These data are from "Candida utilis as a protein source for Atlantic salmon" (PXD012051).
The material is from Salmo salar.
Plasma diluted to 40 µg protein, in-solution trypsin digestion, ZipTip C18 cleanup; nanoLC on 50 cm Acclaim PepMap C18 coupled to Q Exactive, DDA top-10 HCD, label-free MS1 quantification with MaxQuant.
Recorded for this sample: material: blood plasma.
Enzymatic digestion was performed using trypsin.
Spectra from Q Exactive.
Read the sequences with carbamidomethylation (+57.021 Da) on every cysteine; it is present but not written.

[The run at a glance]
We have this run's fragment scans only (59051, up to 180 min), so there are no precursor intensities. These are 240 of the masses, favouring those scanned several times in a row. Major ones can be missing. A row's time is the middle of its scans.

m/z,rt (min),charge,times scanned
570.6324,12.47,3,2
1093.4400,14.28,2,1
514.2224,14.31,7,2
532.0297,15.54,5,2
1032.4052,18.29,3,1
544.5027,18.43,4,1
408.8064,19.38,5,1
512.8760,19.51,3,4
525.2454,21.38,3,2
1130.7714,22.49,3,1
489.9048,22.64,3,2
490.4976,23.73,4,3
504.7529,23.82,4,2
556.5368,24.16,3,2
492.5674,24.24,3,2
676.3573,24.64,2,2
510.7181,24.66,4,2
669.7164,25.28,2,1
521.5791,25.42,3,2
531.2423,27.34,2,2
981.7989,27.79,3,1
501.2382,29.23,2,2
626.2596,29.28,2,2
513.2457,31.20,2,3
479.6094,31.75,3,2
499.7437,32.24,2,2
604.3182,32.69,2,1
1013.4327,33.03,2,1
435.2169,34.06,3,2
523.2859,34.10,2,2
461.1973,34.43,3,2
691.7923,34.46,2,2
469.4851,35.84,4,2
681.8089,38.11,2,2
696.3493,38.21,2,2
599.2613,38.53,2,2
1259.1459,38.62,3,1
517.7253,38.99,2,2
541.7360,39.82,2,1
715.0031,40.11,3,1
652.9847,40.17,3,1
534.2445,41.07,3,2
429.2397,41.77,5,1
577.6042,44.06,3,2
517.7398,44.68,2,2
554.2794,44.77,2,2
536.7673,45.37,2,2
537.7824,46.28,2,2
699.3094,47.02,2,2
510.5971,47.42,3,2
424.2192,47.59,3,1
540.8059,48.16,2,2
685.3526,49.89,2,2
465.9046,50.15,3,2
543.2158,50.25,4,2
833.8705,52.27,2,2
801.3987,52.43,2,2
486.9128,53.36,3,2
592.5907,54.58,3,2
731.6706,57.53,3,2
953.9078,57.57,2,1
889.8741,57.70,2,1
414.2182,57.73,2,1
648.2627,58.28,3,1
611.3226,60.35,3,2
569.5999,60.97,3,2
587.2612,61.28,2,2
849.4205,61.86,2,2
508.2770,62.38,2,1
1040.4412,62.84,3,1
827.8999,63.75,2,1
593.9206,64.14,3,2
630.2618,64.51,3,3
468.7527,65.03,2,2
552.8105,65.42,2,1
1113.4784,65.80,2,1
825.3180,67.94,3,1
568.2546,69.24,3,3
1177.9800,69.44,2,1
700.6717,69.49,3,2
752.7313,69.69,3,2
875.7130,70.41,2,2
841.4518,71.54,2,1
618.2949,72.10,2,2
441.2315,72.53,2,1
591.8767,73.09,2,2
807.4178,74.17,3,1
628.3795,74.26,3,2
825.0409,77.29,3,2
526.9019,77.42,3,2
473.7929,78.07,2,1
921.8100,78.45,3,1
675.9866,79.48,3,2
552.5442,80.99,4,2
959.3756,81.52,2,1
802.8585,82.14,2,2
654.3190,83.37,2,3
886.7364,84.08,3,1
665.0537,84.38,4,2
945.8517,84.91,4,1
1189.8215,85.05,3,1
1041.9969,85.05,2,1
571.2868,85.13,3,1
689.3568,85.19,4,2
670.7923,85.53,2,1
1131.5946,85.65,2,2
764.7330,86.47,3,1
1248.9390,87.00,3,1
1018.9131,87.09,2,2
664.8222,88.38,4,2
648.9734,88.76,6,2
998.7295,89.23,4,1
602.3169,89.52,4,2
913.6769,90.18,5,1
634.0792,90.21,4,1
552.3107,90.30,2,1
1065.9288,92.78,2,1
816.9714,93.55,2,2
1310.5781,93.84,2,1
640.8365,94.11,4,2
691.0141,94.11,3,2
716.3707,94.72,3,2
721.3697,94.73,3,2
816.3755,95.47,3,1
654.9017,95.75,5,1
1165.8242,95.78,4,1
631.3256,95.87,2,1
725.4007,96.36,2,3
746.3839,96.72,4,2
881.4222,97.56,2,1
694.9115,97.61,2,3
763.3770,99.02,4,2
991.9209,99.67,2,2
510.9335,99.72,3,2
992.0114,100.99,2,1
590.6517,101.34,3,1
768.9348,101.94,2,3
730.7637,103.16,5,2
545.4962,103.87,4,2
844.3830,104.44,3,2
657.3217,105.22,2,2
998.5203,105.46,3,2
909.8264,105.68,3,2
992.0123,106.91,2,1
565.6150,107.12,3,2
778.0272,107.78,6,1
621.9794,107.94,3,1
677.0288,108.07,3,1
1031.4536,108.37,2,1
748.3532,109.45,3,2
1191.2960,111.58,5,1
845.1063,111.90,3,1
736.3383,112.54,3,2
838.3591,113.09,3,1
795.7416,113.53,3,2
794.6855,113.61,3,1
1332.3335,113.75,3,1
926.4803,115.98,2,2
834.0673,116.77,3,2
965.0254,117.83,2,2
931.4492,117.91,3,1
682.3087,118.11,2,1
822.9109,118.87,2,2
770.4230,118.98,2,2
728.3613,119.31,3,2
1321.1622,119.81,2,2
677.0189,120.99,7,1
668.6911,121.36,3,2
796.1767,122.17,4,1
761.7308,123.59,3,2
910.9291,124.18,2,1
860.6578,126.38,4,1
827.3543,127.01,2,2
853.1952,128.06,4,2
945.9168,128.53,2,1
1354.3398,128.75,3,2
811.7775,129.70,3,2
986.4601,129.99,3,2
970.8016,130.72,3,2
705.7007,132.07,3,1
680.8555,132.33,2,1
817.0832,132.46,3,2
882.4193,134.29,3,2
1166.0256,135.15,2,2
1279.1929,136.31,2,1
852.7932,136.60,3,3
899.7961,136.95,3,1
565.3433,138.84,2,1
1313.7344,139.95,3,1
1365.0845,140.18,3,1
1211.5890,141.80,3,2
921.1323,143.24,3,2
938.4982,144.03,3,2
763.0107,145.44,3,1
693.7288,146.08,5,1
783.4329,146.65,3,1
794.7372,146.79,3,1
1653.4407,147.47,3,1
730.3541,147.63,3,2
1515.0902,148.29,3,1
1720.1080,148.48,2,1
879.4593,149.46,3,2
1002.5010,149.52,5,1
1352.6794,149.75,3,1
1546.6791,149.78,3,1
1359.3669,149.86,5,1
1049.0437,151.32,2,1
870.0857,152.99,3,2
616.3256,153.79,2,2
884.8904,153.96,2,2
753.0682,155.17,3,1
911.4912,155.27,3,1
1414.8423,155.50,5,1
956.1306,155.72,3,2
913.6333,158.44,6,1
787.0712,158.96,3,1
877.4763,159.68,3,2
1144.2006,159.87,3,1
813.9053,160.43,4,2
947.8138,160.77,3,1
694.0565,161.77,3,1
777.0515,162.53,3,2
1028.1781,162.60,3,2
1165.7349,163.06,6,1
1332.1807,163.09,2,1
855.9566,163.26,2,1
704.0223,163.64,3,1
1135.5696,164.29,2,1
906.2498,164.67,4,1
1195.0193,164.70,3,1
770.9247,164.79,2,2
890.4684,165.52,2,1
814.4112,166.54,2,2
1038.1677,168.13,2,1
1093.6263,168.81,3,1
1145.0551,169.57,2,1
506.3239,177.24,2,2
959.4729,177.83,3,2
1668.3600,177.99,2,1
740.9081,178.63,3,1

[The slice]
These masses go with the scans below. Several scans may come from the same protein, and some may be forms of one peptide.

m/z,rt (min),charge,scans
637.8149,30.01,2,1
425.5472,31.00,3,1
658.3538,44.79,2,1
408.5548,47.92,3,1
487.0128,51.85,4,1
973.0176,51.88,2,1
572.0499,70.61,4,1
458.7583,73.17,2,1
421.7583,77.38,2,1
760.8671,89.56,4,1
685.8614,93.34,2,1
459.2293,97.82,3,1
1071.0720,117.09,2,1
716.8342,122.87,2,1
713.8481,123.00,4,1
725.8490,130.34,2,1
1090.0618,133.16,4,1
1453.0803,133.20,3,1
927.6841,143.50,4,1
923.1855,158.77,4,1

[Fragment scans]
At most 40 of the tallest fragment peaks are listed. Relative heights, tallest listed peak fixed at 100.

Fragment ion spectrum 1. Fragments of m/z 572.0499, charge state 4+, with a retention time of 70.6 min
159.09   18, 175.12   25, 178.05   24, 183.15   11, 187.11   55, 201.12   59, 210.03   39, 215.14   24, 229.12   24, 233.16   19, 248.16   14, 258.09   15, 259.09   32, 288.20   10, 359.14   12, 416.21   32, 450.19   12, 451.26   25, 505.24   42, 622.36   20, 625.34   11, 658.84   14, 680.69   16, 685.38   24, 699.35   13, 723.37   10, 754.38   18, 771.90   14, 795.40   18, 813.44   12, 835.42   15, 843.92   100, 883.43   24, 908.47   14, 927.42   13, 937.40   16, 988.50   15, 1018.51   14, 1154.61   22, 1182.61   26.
Ion assignments:
248.16  y2+ +TK
505.24  y4+ +PC
988.50  y8+
658.84  y11++ +TAR
795.40  y13++ +SW
843.92  y14++ +P
229.12  b2+ +VE
835.42  y14-NH3++
201.12  a2+
359.14  internal PCT
699.35  internal PSWTAR
159.09  immonium W
Best match: VEEIKPSWTARPICLPCTK - 90%

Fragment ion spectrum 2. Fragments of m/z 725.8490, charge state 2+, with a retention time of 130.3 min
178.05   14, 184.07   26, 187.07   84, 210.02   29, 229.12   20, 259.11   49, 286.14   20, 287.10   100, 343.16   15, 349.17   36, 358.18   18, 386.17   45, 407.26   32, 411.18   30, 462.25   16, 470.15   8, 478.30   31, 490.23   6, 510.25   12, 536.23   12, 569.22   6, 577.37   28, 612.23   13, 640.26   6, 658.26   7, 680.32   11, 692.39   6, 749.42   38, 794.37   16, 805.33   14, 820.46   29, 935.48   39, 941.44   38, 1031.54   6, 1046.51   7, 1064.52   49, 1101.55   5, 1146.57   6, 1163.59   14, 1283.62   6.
Ion assignments:
349.17  y3+ +SDK
462.25  y4+ +I
680.32  y6+ +SM
794.37  y7+ +N
941.44  y8+ +F
411.18  b4+
510.25  b5+ +V
Best match: [Gln->pyro-Glu]-QLGEVFNSMISDK - 99%

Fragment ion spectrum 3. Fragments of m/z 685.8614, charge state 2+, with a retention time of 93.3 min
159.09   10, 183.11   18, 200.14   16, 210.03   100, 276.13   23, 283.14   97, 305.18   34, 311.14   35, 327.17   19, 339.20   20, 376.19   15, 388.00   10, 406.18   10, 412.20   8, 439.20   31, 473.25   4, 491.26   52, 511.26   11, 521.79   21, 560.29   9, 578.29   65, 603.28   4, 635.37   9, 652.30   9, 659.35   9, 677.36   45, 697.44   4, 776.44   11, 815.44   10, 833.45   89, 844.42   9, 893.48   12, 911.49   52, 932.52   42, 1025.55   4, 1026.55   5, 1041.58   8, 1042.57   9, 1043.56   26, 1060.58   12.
Ion assignments:
305.18  y3+ +GTK
491.26  y4+ +W
578.29  y5+ +S
677.36  y6+ +V
776.44  y7+ +V
833.45  y8+ +G
932.52  y9+ +V
1060.58  y10+ +Q
311.14  b2+ +YF
439.20  b3+ +Q
473.25  y4-H2O+
560.29  y5-H2O+
659.35  y6-H2O+
815.44  y8-H2O+
1042.57  y10-H2O+
1043.56  y10-NH3+
521.79  y10-H2O++
283.14  a2+
276.13  internal FQ
159.09  immonium W
Best match: YFQVGVVSWGTK - 99%

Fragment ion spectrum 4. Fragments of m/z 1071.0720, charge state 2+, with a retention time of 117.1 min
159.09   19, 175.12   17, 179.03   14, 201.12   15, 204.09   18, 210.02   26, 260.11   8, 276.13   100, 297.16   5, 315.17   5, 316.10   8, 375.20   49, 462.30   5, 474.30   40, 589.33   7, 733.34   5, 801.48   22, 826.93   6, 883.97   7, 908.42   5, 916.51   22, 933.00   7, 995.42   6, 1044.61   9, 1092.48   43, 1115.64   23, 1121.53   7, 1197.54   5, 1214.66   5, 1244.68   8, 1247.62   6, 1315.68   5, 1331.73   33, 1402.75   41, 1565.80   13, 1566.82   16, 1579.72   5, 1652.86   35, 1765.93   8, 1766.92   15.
Ion assignments:
175.12  y1+ +R
474.30  y4+ +IVS
589.33  y5+ +D
801.48  y7+ +IV
916.51  y8+ +D
1044.61  y9+ +K
1115.64  y10+ +A
1244.68  y11+ +Q[Deamidated]
1331.73  y12+ +S
1402.75  y13+ +A
1565.80  y14+ +Y
1652.86  y15+ +S
826.93  y15++
1765.93  y16+ +I
933.00  y17++ +V
276.13  b2+ +FQ
375.20  b3+ +V
201.12  internal IS
315.17  internal AKD
1766.92  y16+ 13C
Best match: FQVISYASQ[Deamidated]AKDIVDIVSR selected as M+1 - 90%

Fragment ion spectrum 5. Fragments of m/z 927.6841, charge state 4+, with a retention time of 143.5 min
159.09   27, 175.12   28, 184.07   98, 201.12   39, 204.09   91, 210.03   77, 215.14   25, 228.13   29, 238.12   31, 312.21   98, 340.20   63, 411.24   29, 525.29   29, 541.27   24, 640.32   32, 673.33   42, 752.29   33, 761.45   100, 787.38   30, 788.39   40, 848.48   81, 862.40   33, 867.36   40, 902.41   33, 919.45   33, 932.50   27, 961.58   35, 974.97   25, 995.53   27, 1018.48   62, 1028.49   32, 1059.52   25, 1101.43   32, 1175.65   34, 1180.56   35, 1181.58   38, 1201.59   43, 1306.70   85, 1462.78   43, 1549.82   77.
Ion assignments:
761.45  y6+
848.48  y7+ +S
961.58  y8+ +L
1175.65  y10+ +DV
1306.70  y11+ +M
1462.78  y13+ +GV
1549.82  y14+ +S
932.50  y18++
752.29  b6+
1101.43  b9+ +FDS
Best match: CQTQYAFDSPSAVADAMGGSLSGVMDVLSPEFIKK selected as M+1 - 85%

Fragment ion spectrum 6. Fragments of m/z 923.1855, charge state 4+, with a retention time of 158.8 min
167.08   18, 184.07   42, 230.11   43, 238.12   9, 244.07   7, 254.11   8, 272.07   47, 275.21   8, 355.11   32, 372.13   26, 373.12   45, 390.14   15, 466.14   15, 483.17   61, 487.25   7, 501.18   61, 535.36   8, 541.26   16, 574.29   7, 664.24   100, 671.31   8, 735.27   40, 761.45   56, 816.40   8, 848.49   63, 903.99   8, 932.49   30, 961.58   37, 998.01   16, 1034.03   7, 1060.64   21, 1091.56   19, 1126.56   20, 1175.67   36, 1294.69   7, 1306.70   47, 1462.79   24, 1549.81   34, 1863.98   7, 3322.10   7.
Ion assignments:
275.21  y2+ +KK
535.36  y4+ +FI
761.45  y6+ +PE
848.49  y7+ +S
961.58  y8+ +L
1060.64  y9+ +V
1175.67  y10+ +D
1306.70  y11+ +M
1462.79  y13+ +GV
1549.81  y14+ +S
903.99  y17++ +GSL
1863.98  y18+ +G
932.49  y18++
998.01  y19++ +M
1126.56  y22++ +ADA
390.14  b3+ +CQT
501.18  b4+ +Q[Ammonia-loss]
664.24  b5+ +Y
735.27  b6+ +A
272.07  b2-NH3+
372.13  b3-H2O+
373.12  b3-NH3+
483.17  b4-H2O+
230.11  internal QT
487.25  internal PEFI
541.26  internal PSAVAD
Best match: CQTQ[Ammonia-loss]YAFDSPSAVADAMGGSLSGVMDVLSPEFIKK - 50%; else CQ[Ammonia-loss]TQYAFDSPSAVADAMGGSLSGVMDVLSPEFIKK - 25%
The doubt is over which residue is modified.

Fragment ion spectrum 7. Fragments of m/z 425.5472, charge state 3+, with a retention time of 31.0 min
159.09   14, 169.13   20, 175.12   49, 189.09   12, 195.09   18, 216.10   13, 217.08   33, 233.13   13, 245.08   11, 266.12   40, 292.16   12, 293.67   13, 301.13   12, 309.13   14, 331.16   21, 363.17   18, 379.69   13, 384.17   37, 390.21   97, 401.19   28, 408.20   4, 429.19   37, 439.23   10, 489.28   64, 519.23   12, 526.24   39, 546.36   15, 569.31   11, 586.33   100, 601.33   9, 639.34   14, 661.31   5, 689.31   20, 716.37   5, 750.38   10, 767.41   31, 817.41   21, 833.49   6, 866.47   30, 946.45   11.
Ion assignments:
175.12  y1+ +R
390.21  y3+ +SQ
489.28  y4+ +V
586.33  y5+ +P
293.67  y5++
266.12  b3+ +AGH
429.19  b4+ +Y
526.24  b5+ +P
689.31  b6+ +Y
569.31  y5-NH3+
401.19  a4+
661.31  a6+
195.09  internal GH
216.10  internal SQ
301.13  internal HY
Best match: AGHYPYPVSQR - 99%

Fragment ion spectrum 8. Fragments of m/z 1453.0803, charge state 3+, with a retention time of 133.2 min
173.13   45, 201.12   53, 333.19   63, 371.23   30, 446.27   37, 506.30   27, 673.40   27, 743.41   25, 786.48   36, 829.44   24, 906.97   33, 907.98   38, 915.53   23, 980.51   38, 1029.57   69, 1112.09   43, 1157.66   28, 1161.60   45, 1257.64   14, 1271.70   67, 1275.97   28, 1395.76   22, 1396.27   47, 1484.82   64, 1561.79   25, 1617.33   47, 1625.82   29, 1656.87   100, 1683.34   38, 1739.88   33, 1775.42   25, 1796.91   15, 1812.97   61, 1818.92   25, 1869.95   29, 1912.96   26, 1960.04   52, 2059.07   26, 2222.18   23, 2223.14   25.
Ion assignments:
333.19  y3+ +ASR
446.27  y4+ +I
673.40  y6+ +NL
786.48  y7+ +L
915.53  y8+ +E
1029.57  y9+ +N
1157.66  y10+ +K
1271.70  y11+ +N
1484.82  y13+ +NV
1656.87  y15+ +GD
1812.97  y17+ +GV
906.97  y17++
1960.04  y18+ +F
980.51  y18++
2059.07  y19+ +V
2222.18  y20+ +Y
1395.76  y25++
201.12  b2+ +SL
371.23  b4+ +LG
173.13  a2+
Best match: SLLGYSTSALDQTDDKLLDVYVFGVGDNVNKNELNLIASR - 90%

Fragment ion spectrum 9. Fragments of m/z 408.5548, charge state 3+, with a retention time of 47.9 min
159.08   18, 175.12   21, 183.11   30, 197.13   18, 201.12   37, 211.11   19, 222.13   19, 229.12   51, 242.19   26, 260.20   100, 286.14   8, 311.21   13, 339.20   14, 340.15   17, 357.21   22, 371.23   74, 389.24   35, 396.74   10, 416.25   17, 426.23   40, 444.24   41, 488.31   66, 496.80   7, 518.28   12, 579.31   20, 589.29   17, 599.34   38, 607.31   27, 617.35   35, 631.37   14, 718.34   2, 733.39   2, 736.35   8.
Ion assignments:
260.20  y2+ +LK
389.24  y3+ +E
488.31  y4+ +V
617.35  y5+ +E
242.19  b2+ +KL
357.21  b3+ +D
444.24  b4+ +S
607.31  b5+ +Y
736.35  b6+ +E
371.23  y3-H2O+
599.34  y5-H2O+
339.20  b3-H2O+
426.23  b4-H2O+
718.34  b6-H2O+
416.25  a4+
579.31  a5+
201.12  internal LD-CO
229.12  internal LD
Best match: KLDSYEVELK - 99%

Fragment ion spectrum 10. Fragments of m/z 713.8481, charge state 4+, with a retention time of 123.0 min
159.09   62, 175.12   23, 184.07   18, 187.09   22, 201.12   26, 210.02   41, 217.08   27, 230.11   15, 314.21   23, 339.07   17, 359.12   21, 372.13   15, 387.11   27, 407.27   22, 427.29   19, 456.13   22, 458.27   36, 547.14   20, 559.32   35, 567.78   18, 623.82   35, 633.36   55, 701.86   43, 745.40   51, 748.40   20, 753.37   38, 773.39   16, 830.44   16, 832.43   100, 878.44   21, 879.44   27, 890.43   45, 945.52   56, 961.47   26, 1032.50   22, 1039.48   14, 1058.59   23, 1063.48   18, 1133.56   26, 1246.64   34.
Ion assignments:
175.12  y1+ +R
753.37  y6+
890.43  y7+ +H
961.47  y8+ +A
1032.50  y9+ +A
1133.56  y10+ +T
1246.64  y11+ +L
623.82  y11++
217.08  b2+ +SE
1063.48  b10+
314.21  internal IVT
159.09  immonium W
Best match: SETCQGSIVTQNWILTAAHCFSAIR selected as M+2 - 85%

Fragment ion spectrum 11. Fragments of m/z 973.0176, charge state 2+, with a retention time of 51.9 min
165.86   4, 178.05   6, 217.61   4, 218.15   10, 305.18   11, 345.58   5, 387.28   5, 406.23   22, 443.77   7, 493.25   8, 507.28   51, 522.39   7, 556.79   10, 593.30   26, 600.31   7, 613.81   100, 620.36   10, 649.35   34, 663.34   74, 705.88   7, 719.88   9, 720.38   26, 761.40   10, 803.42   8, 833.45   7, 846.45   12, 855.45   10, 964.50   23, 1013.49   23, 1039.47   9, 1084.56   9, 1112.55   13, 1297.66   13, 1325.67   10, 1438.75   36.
Ion assignments:
218.15  y2+ +AK
305.18  y3+ +S
406.23  y4+ +T
507.28  y5+ +T
620.36  y6+ +I
593.30  b5+
1013.49  b8+ +PWH
1112.55  b9+ +V
556.79  b9++
613.81  b10++ +N
1325.67  b11+ +V
663.34  b11++
1438.75  b12+ +I
719.88  b12++
761.40  b13-H2O++
855.45  b15-H2O++
1084.56  a9+
964.50  precursor-NH3++
Best match: TAYTRPWHVNVITTSAK - 99%

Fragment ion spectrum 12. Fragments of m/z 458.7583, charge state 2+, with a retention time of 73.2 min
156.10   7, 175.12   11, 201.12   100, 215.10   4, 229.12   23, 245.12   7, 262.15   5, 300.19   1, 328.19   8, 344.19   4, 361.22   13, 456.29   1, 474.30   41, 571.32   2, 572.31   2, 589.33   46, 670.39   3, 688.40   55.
Ion assignments:
175.12  y1+ +R
262.15  y2+ +S
361.22  y3+ +V
474.30  y4+ +I
589.33  y5+ +D
688.40  y6+ +V
229.12  b2+ +DI
328.19  b3+ +V
245.12  y2-NH3+
344.19  y3-NH3+
456.29  y4-H2O+
571.32  y5-H2O+
670.39  y6-H2O+
201.12  a2+
300.19  a3+
215.10  internal VD
Best match: DIVDIVSR - 99%

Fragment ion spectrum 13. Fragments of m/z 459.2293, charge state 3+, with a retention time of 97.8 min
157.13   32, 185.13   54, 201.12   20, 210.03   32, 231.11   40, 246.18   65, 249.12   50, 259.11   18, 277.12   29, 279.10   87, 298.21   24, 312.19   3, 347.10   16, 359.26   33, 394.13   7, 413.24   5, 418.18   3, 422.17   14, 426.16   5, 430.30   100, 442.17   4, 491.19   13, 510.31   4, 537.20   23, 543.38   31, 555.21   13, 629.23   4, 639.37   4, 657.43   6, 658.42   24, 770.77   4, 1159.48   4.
Ion assignments:
246.18  y2+ +VK
359.26  y3+ +L
430.30  y4+ +A
543.38  y5+ +I
658.42  y6+ +D
277.12  b2+ +EF
555.21  b4+ +YD
259.11  b2-H2O+
422.17  b3-H2O+
537.20  b4-H2O+
249.12  a2+
157.13  internal IA-CO
185.13  internal IA
279.10  internal YD
298.21  internal IAL
394.13  internal DYD
413.24  internal DIAL
426.16  internal FYD
Best match: EFYDYDIALVK - 99%

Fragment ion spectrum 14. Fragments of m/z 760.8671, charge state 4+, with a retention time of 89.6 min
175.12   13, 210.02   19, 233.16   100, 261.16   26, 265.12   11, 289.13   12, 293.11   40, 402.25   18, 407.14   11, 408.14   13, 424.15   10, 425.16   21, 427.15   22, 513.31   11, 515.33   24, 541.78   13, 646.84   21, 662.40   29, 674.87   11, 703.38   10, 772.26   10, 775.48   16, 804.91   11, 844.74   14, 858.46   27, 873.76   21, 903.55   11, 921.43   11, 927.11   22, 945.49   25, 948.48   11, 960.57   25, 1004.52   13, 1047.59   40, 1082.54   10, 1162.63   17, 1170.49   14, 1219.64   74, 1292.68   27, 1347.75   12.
Ion assignments:
175.12  y1+ +R
402.25  y3+ +LN
515.33  y4+ +L
662.40  y5+ +F
775.48  y6+ +L
960.57  y9+ +GGA
1047.59  y10+ +S
1219.64  y12+ +GD
1347.75  y13+ +K
804.91  y15++ +TC
261.16  b2+ +FL
233.16  a2+
289.13  internal CK
Best match: FLCSGGSADHIDAVTCKGDSGGALFLLNR selected as M+2 - 90%

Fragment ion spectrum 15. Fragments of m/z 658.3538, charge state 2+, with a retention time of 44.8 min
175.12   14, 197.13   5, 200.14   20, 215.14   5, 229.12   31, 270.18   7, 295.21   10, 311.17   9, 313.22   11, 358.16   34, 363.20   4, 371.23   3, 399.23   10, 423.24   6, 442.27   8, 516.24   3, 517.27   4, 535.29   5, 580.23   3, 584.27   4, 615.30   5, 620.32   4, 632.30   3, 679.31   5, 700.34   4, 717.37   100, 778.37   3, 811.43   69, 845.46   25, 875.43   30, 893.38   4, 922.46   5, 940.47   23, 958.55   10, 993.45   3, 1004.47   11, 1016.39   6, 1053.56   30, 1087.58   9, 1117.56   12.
Ion assignments:
175.12  y1+ +R
620.32  y5+
717.37  y6+ +P
845.46  y7+ +K
423.24  y7++
958.55  y8+ +I
229.12  b2+ +VE
358.16  b3+ +E
700.34  y6-NH3+
535.29  y9-H2O++
371.23  internal EIK
Best match: VEEIKPSWTAR - 99%

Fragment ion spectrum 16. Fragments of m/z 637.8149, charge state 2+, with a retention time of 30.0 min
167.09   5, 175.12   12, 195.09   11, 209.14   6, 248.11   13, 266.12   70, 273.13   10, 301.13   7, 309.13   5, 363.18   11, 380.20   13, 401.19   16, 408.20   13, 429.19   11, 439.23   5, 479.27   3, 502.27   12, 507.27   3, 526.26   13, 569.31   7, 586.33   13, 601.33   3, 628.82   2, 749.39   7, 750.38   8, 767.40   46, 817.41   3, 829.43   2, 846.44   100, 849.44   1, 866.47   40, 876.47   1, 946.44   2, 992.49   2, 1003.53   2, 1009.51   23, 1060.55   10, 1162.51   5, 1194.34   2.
Same neutral mass as scan 7, at another charge. Recurring here: scan 7's b3+, b4+, y1+ and y5+.
Ion assignments:
175.12  y1+ +R
586.33  y5+
749.39  y6+ +Y
846.44  y7+ +P
1009.51  y8+ +Y
266.12  b3+ +AGH
429.19  b4+ +Y
569.31  y5-NH3+
992.49  y8-NH3+
248.11  b3-H2O+
401.19  a4+
167.09  internal GH-CO
195.09  internal GH
273.13  internal HY-CO
301.13  internal HY
Best match: AGHYPYPVSQR - 99%
Probably co-isolated: VNGHVQLSTYR, charge 2, m/z 637.34; its peaks: b4+ 408.20, y3+ 439.23, b5+ 507.27, y4+ 526.26, y6+ 767.40, y7+ 866.47, y8+ 1003.53, y9+ 1060.55

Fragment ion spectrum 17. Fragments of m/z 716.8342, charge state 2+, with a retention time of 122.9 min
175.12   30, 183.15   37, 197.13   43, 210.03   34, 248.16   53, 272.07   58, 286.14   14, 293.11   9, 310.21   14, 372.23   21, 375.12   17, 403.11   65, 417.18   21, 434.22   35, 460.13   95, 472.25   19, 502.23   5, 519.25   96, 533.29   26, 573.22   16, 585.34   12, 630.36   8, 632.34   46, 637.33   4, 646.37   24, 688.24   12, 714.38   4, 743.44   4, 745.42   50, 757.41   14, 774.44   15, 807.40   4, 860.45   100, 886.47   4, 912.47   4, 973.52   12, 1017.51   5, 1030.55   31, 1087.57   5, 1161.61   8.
Ion assignments:
175.12  y1+ +R
519.25  y5+
632.34  y6+ +L
745.42  y7+ +L
860.45  y8+ +D
973.52  y9+ +L
1030.55  y10+ +G
272.07  b2+ +CQ[Ammonia-loss]
403.11  b3+ +M
460.13  b4+ +G
573.22  b5+ +L
688.24  b6+ +D
502.23  y5-NH3+
375.12  a3+
286.14  internal GLD
Best match: CQ[Ammonia-loss]MGLDLLGSAER - 75%

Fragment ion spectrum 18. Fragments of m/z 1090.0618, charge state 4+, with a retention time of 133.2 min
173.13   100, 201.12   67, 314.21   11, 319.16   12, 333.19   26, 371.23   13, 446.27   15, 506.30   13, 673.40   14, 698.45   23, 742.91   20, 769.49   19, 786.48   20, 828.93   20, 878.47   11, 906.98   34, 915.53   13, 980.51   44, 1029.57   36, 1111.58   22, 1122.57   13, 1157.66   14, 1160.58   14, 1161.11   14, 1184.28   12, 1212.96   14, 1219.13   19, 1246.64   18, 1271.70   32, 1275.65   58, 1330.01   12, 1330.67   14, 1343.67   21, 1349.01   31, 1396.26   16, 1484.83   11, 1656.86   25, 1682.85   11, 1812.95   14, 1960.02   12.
Same neutral mass as scan 8, at another charge and at about the same time. Recurring here: that scan's y10+, y11+, y13+, y15+, y17+, y17++, y18+ and y18++.
Ion assignments:
333.19  y3+ +ASR
446.27  y4+ +I
673.40  y6+ +NL
786.48  y7+ +L
1029.57  y9+ +NE
1157.66  y10+ +K
1271.70  y11+ +N
1484.83  y13+ +NV
742.91  y13++
1656.86  y15+ +GD
828.93  y15++
878.47  y16++ +V
1812.95  y17+ +G
906.98  y17++
1960.02  y18+ +F
980.51  y18++
1111.58  y20++ +YV
1161.11  y21++ +V
1682.85  y30++
201.12  b2+ +SL
314.21  b3+ +L
371.23  b4+ +G
173.13  a2+
Best match: SLLGYSTSALDQTDDKLLDVYVFGVGDNVNKNELNLIASR - 90%

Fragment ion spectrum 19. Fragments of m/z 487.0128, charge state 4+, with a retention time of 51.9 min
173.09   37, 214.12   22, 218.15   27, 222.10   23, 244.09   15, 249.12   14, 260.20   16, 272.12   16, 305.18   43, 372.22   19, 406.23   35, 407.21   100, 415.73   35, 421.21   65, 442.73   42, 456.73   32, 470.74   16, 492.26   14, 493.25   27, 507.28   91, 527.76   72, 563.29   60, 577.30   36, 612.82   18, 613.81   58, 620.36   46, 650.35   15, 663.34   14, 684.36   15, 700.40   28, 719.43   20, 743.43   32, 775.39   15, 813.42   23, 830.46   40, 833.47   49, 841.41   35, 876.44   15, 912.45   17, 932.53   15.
Same neutral mass as scan 11, in a different charge state and at about the same time. Recurring here: scan 11's b10++, b11++, y2+, y3+, y4+, y5+ and y6+.
Ion assignments:
218.15  y2+ +AK
305.18  y3+ +S
406.23  y4+ +T
507.28  y5+ +T
620.36  y6+ +I
719.43  y7+ +V
833.47  y8+ +N
932.53  y9+ +V
173.09  b2+ +TA
876.44  b7+
613.81  b10++ +HVN
663.34  b11++ +V
577.30  internal RPWH
Best match: TAYTRPWHVNVITTSAK - 99%

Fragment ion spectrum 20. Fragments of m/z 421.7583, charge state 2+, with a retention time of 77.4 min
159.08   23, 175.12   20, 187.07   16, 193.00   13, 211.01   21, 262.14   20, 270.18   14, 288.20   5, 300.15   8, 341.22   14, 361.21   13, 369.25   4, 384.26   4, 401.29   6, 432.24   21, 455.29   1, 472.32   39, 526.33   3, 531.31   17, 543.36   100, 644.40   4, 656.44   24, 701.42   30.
Ion assignments:
175.12  y1+ +R
288.20  y2+ +I
401.29  y3+ +L
472.32  y4+ +A
543.36  y5+ +A
656.44  y6+ +I
187.07  b2+ +DA
300.15  b3+ +I
384.26  y3-NH3+
455.29  y4-NH3+
526.33  y5-NH3+
159.08  a2+
369.25  internal IAAL
Best match: DAIAALIR - 99%

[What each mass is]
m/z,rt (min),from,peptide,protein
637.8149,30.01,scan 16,AGHYPYPVSQR,C3/C5 convertase (A0A1S3NRD5)
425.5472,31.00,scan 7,AGHYPYPVSQR,C3/C5 convertase (A0A1S3NRD5)
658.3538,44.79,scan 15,VEEIKPSWTAR,C3/C5 convertase (A0A1S3NRD5)
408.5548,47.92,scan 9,KLDSYEVELK,C3/C5 convertase (A0A1S3NRD5)
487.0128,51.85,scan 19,TAYTRPWHVNVITTSAK,C3/C5 convertase (A0A1S3NRD5)
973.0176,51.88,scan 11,TAYTRPWHVNVITTSAK,C3/C5 convertase (A0A1S3NRD5)
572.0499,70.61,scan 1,VEEIKPSWTARPICLPCTK,C3/C5 convertase (A0A1S3NRD5)
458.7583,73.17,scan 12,DIVDIVSR,C3/C5 convertase (A0A1S3NRD5)
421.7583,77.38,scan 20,DAIAALIR,C3/C5 convertase (A0A1S3NRD5)
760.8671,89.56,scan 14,FLCSGGSADHIDAVTCKGDSGGALFLLNR selected as M+2,C3/C5 convertase (A0A1S3NRD5)
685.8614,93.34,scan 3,YFQVGVVSWGTK,C3/C5 convertase (A0A1S3NRD5)
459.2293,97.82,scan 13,EFYDYDIALVK,C3/C5 convertase (A0A1S3NRD5)
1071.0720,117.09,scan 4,FQVISYASQ[Deamidated]AKDIVDIVSR selected as M+1,C3/C5 convertase (A0A1S3NRD5)
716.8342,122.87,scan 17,CQ[Ammonia-loss]MGLDLLGSAER (uncertain),"C3/C5 convertase (A0A1S3NRD5), if the peptide is right"
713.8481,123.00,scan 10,SETCQGSIVTQNWILTAAHCFSAIR selected as M+2,C3/C5 convertase (A0A1S3NRD5)
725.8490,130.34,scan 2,[Gln->pyro-Glu]-QLGEVFNSMISDK,C3/C5 convertase (A0A1S3NRD5)
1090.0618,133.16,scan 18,SLLGYSTSALDQTDDKLLDVYVFGVGDNVNKNELNLIASR,C3/C5 convertase (A0A1S3NRD5)
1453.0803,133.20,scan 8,SLLGYSTSALDQTDDKLLDVYVFGVGDNVNKNELNLIASR,C3/C5 convertase (A0A1S3NRD5)
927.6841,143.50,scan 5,CQTQYAFDSPSAVADAMGGSLSGVMDVLSPEFIKK selected as M+1,C3/C5 convertase (A0A1S3NRD5)
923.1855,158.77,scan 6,CQTQ[Ammonia-loss]YAFDSPSAVADAMGGSLSGVMDVLSPEFIKK (only a guess),"C3/C5 convertase (A0A1S3NRD5), if the peptide is right"

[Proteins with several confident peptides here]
- Scans 1, 2, 3, 4, 5, 7, 8, 9, 10, 11, 12, 13, 14, 15, 16, 18, 19 and 20: 15 peptides of C3/C5 convertase (si:ch1073-280e3.1, A0A1S3NRD5). These scans cover residues 88-98, 242-276, 315-351, 435-474, 489-501, 525-566, 611-640, 721-749 and 752-763 of its 808 residues. Scans 6 and 17 may belong here too.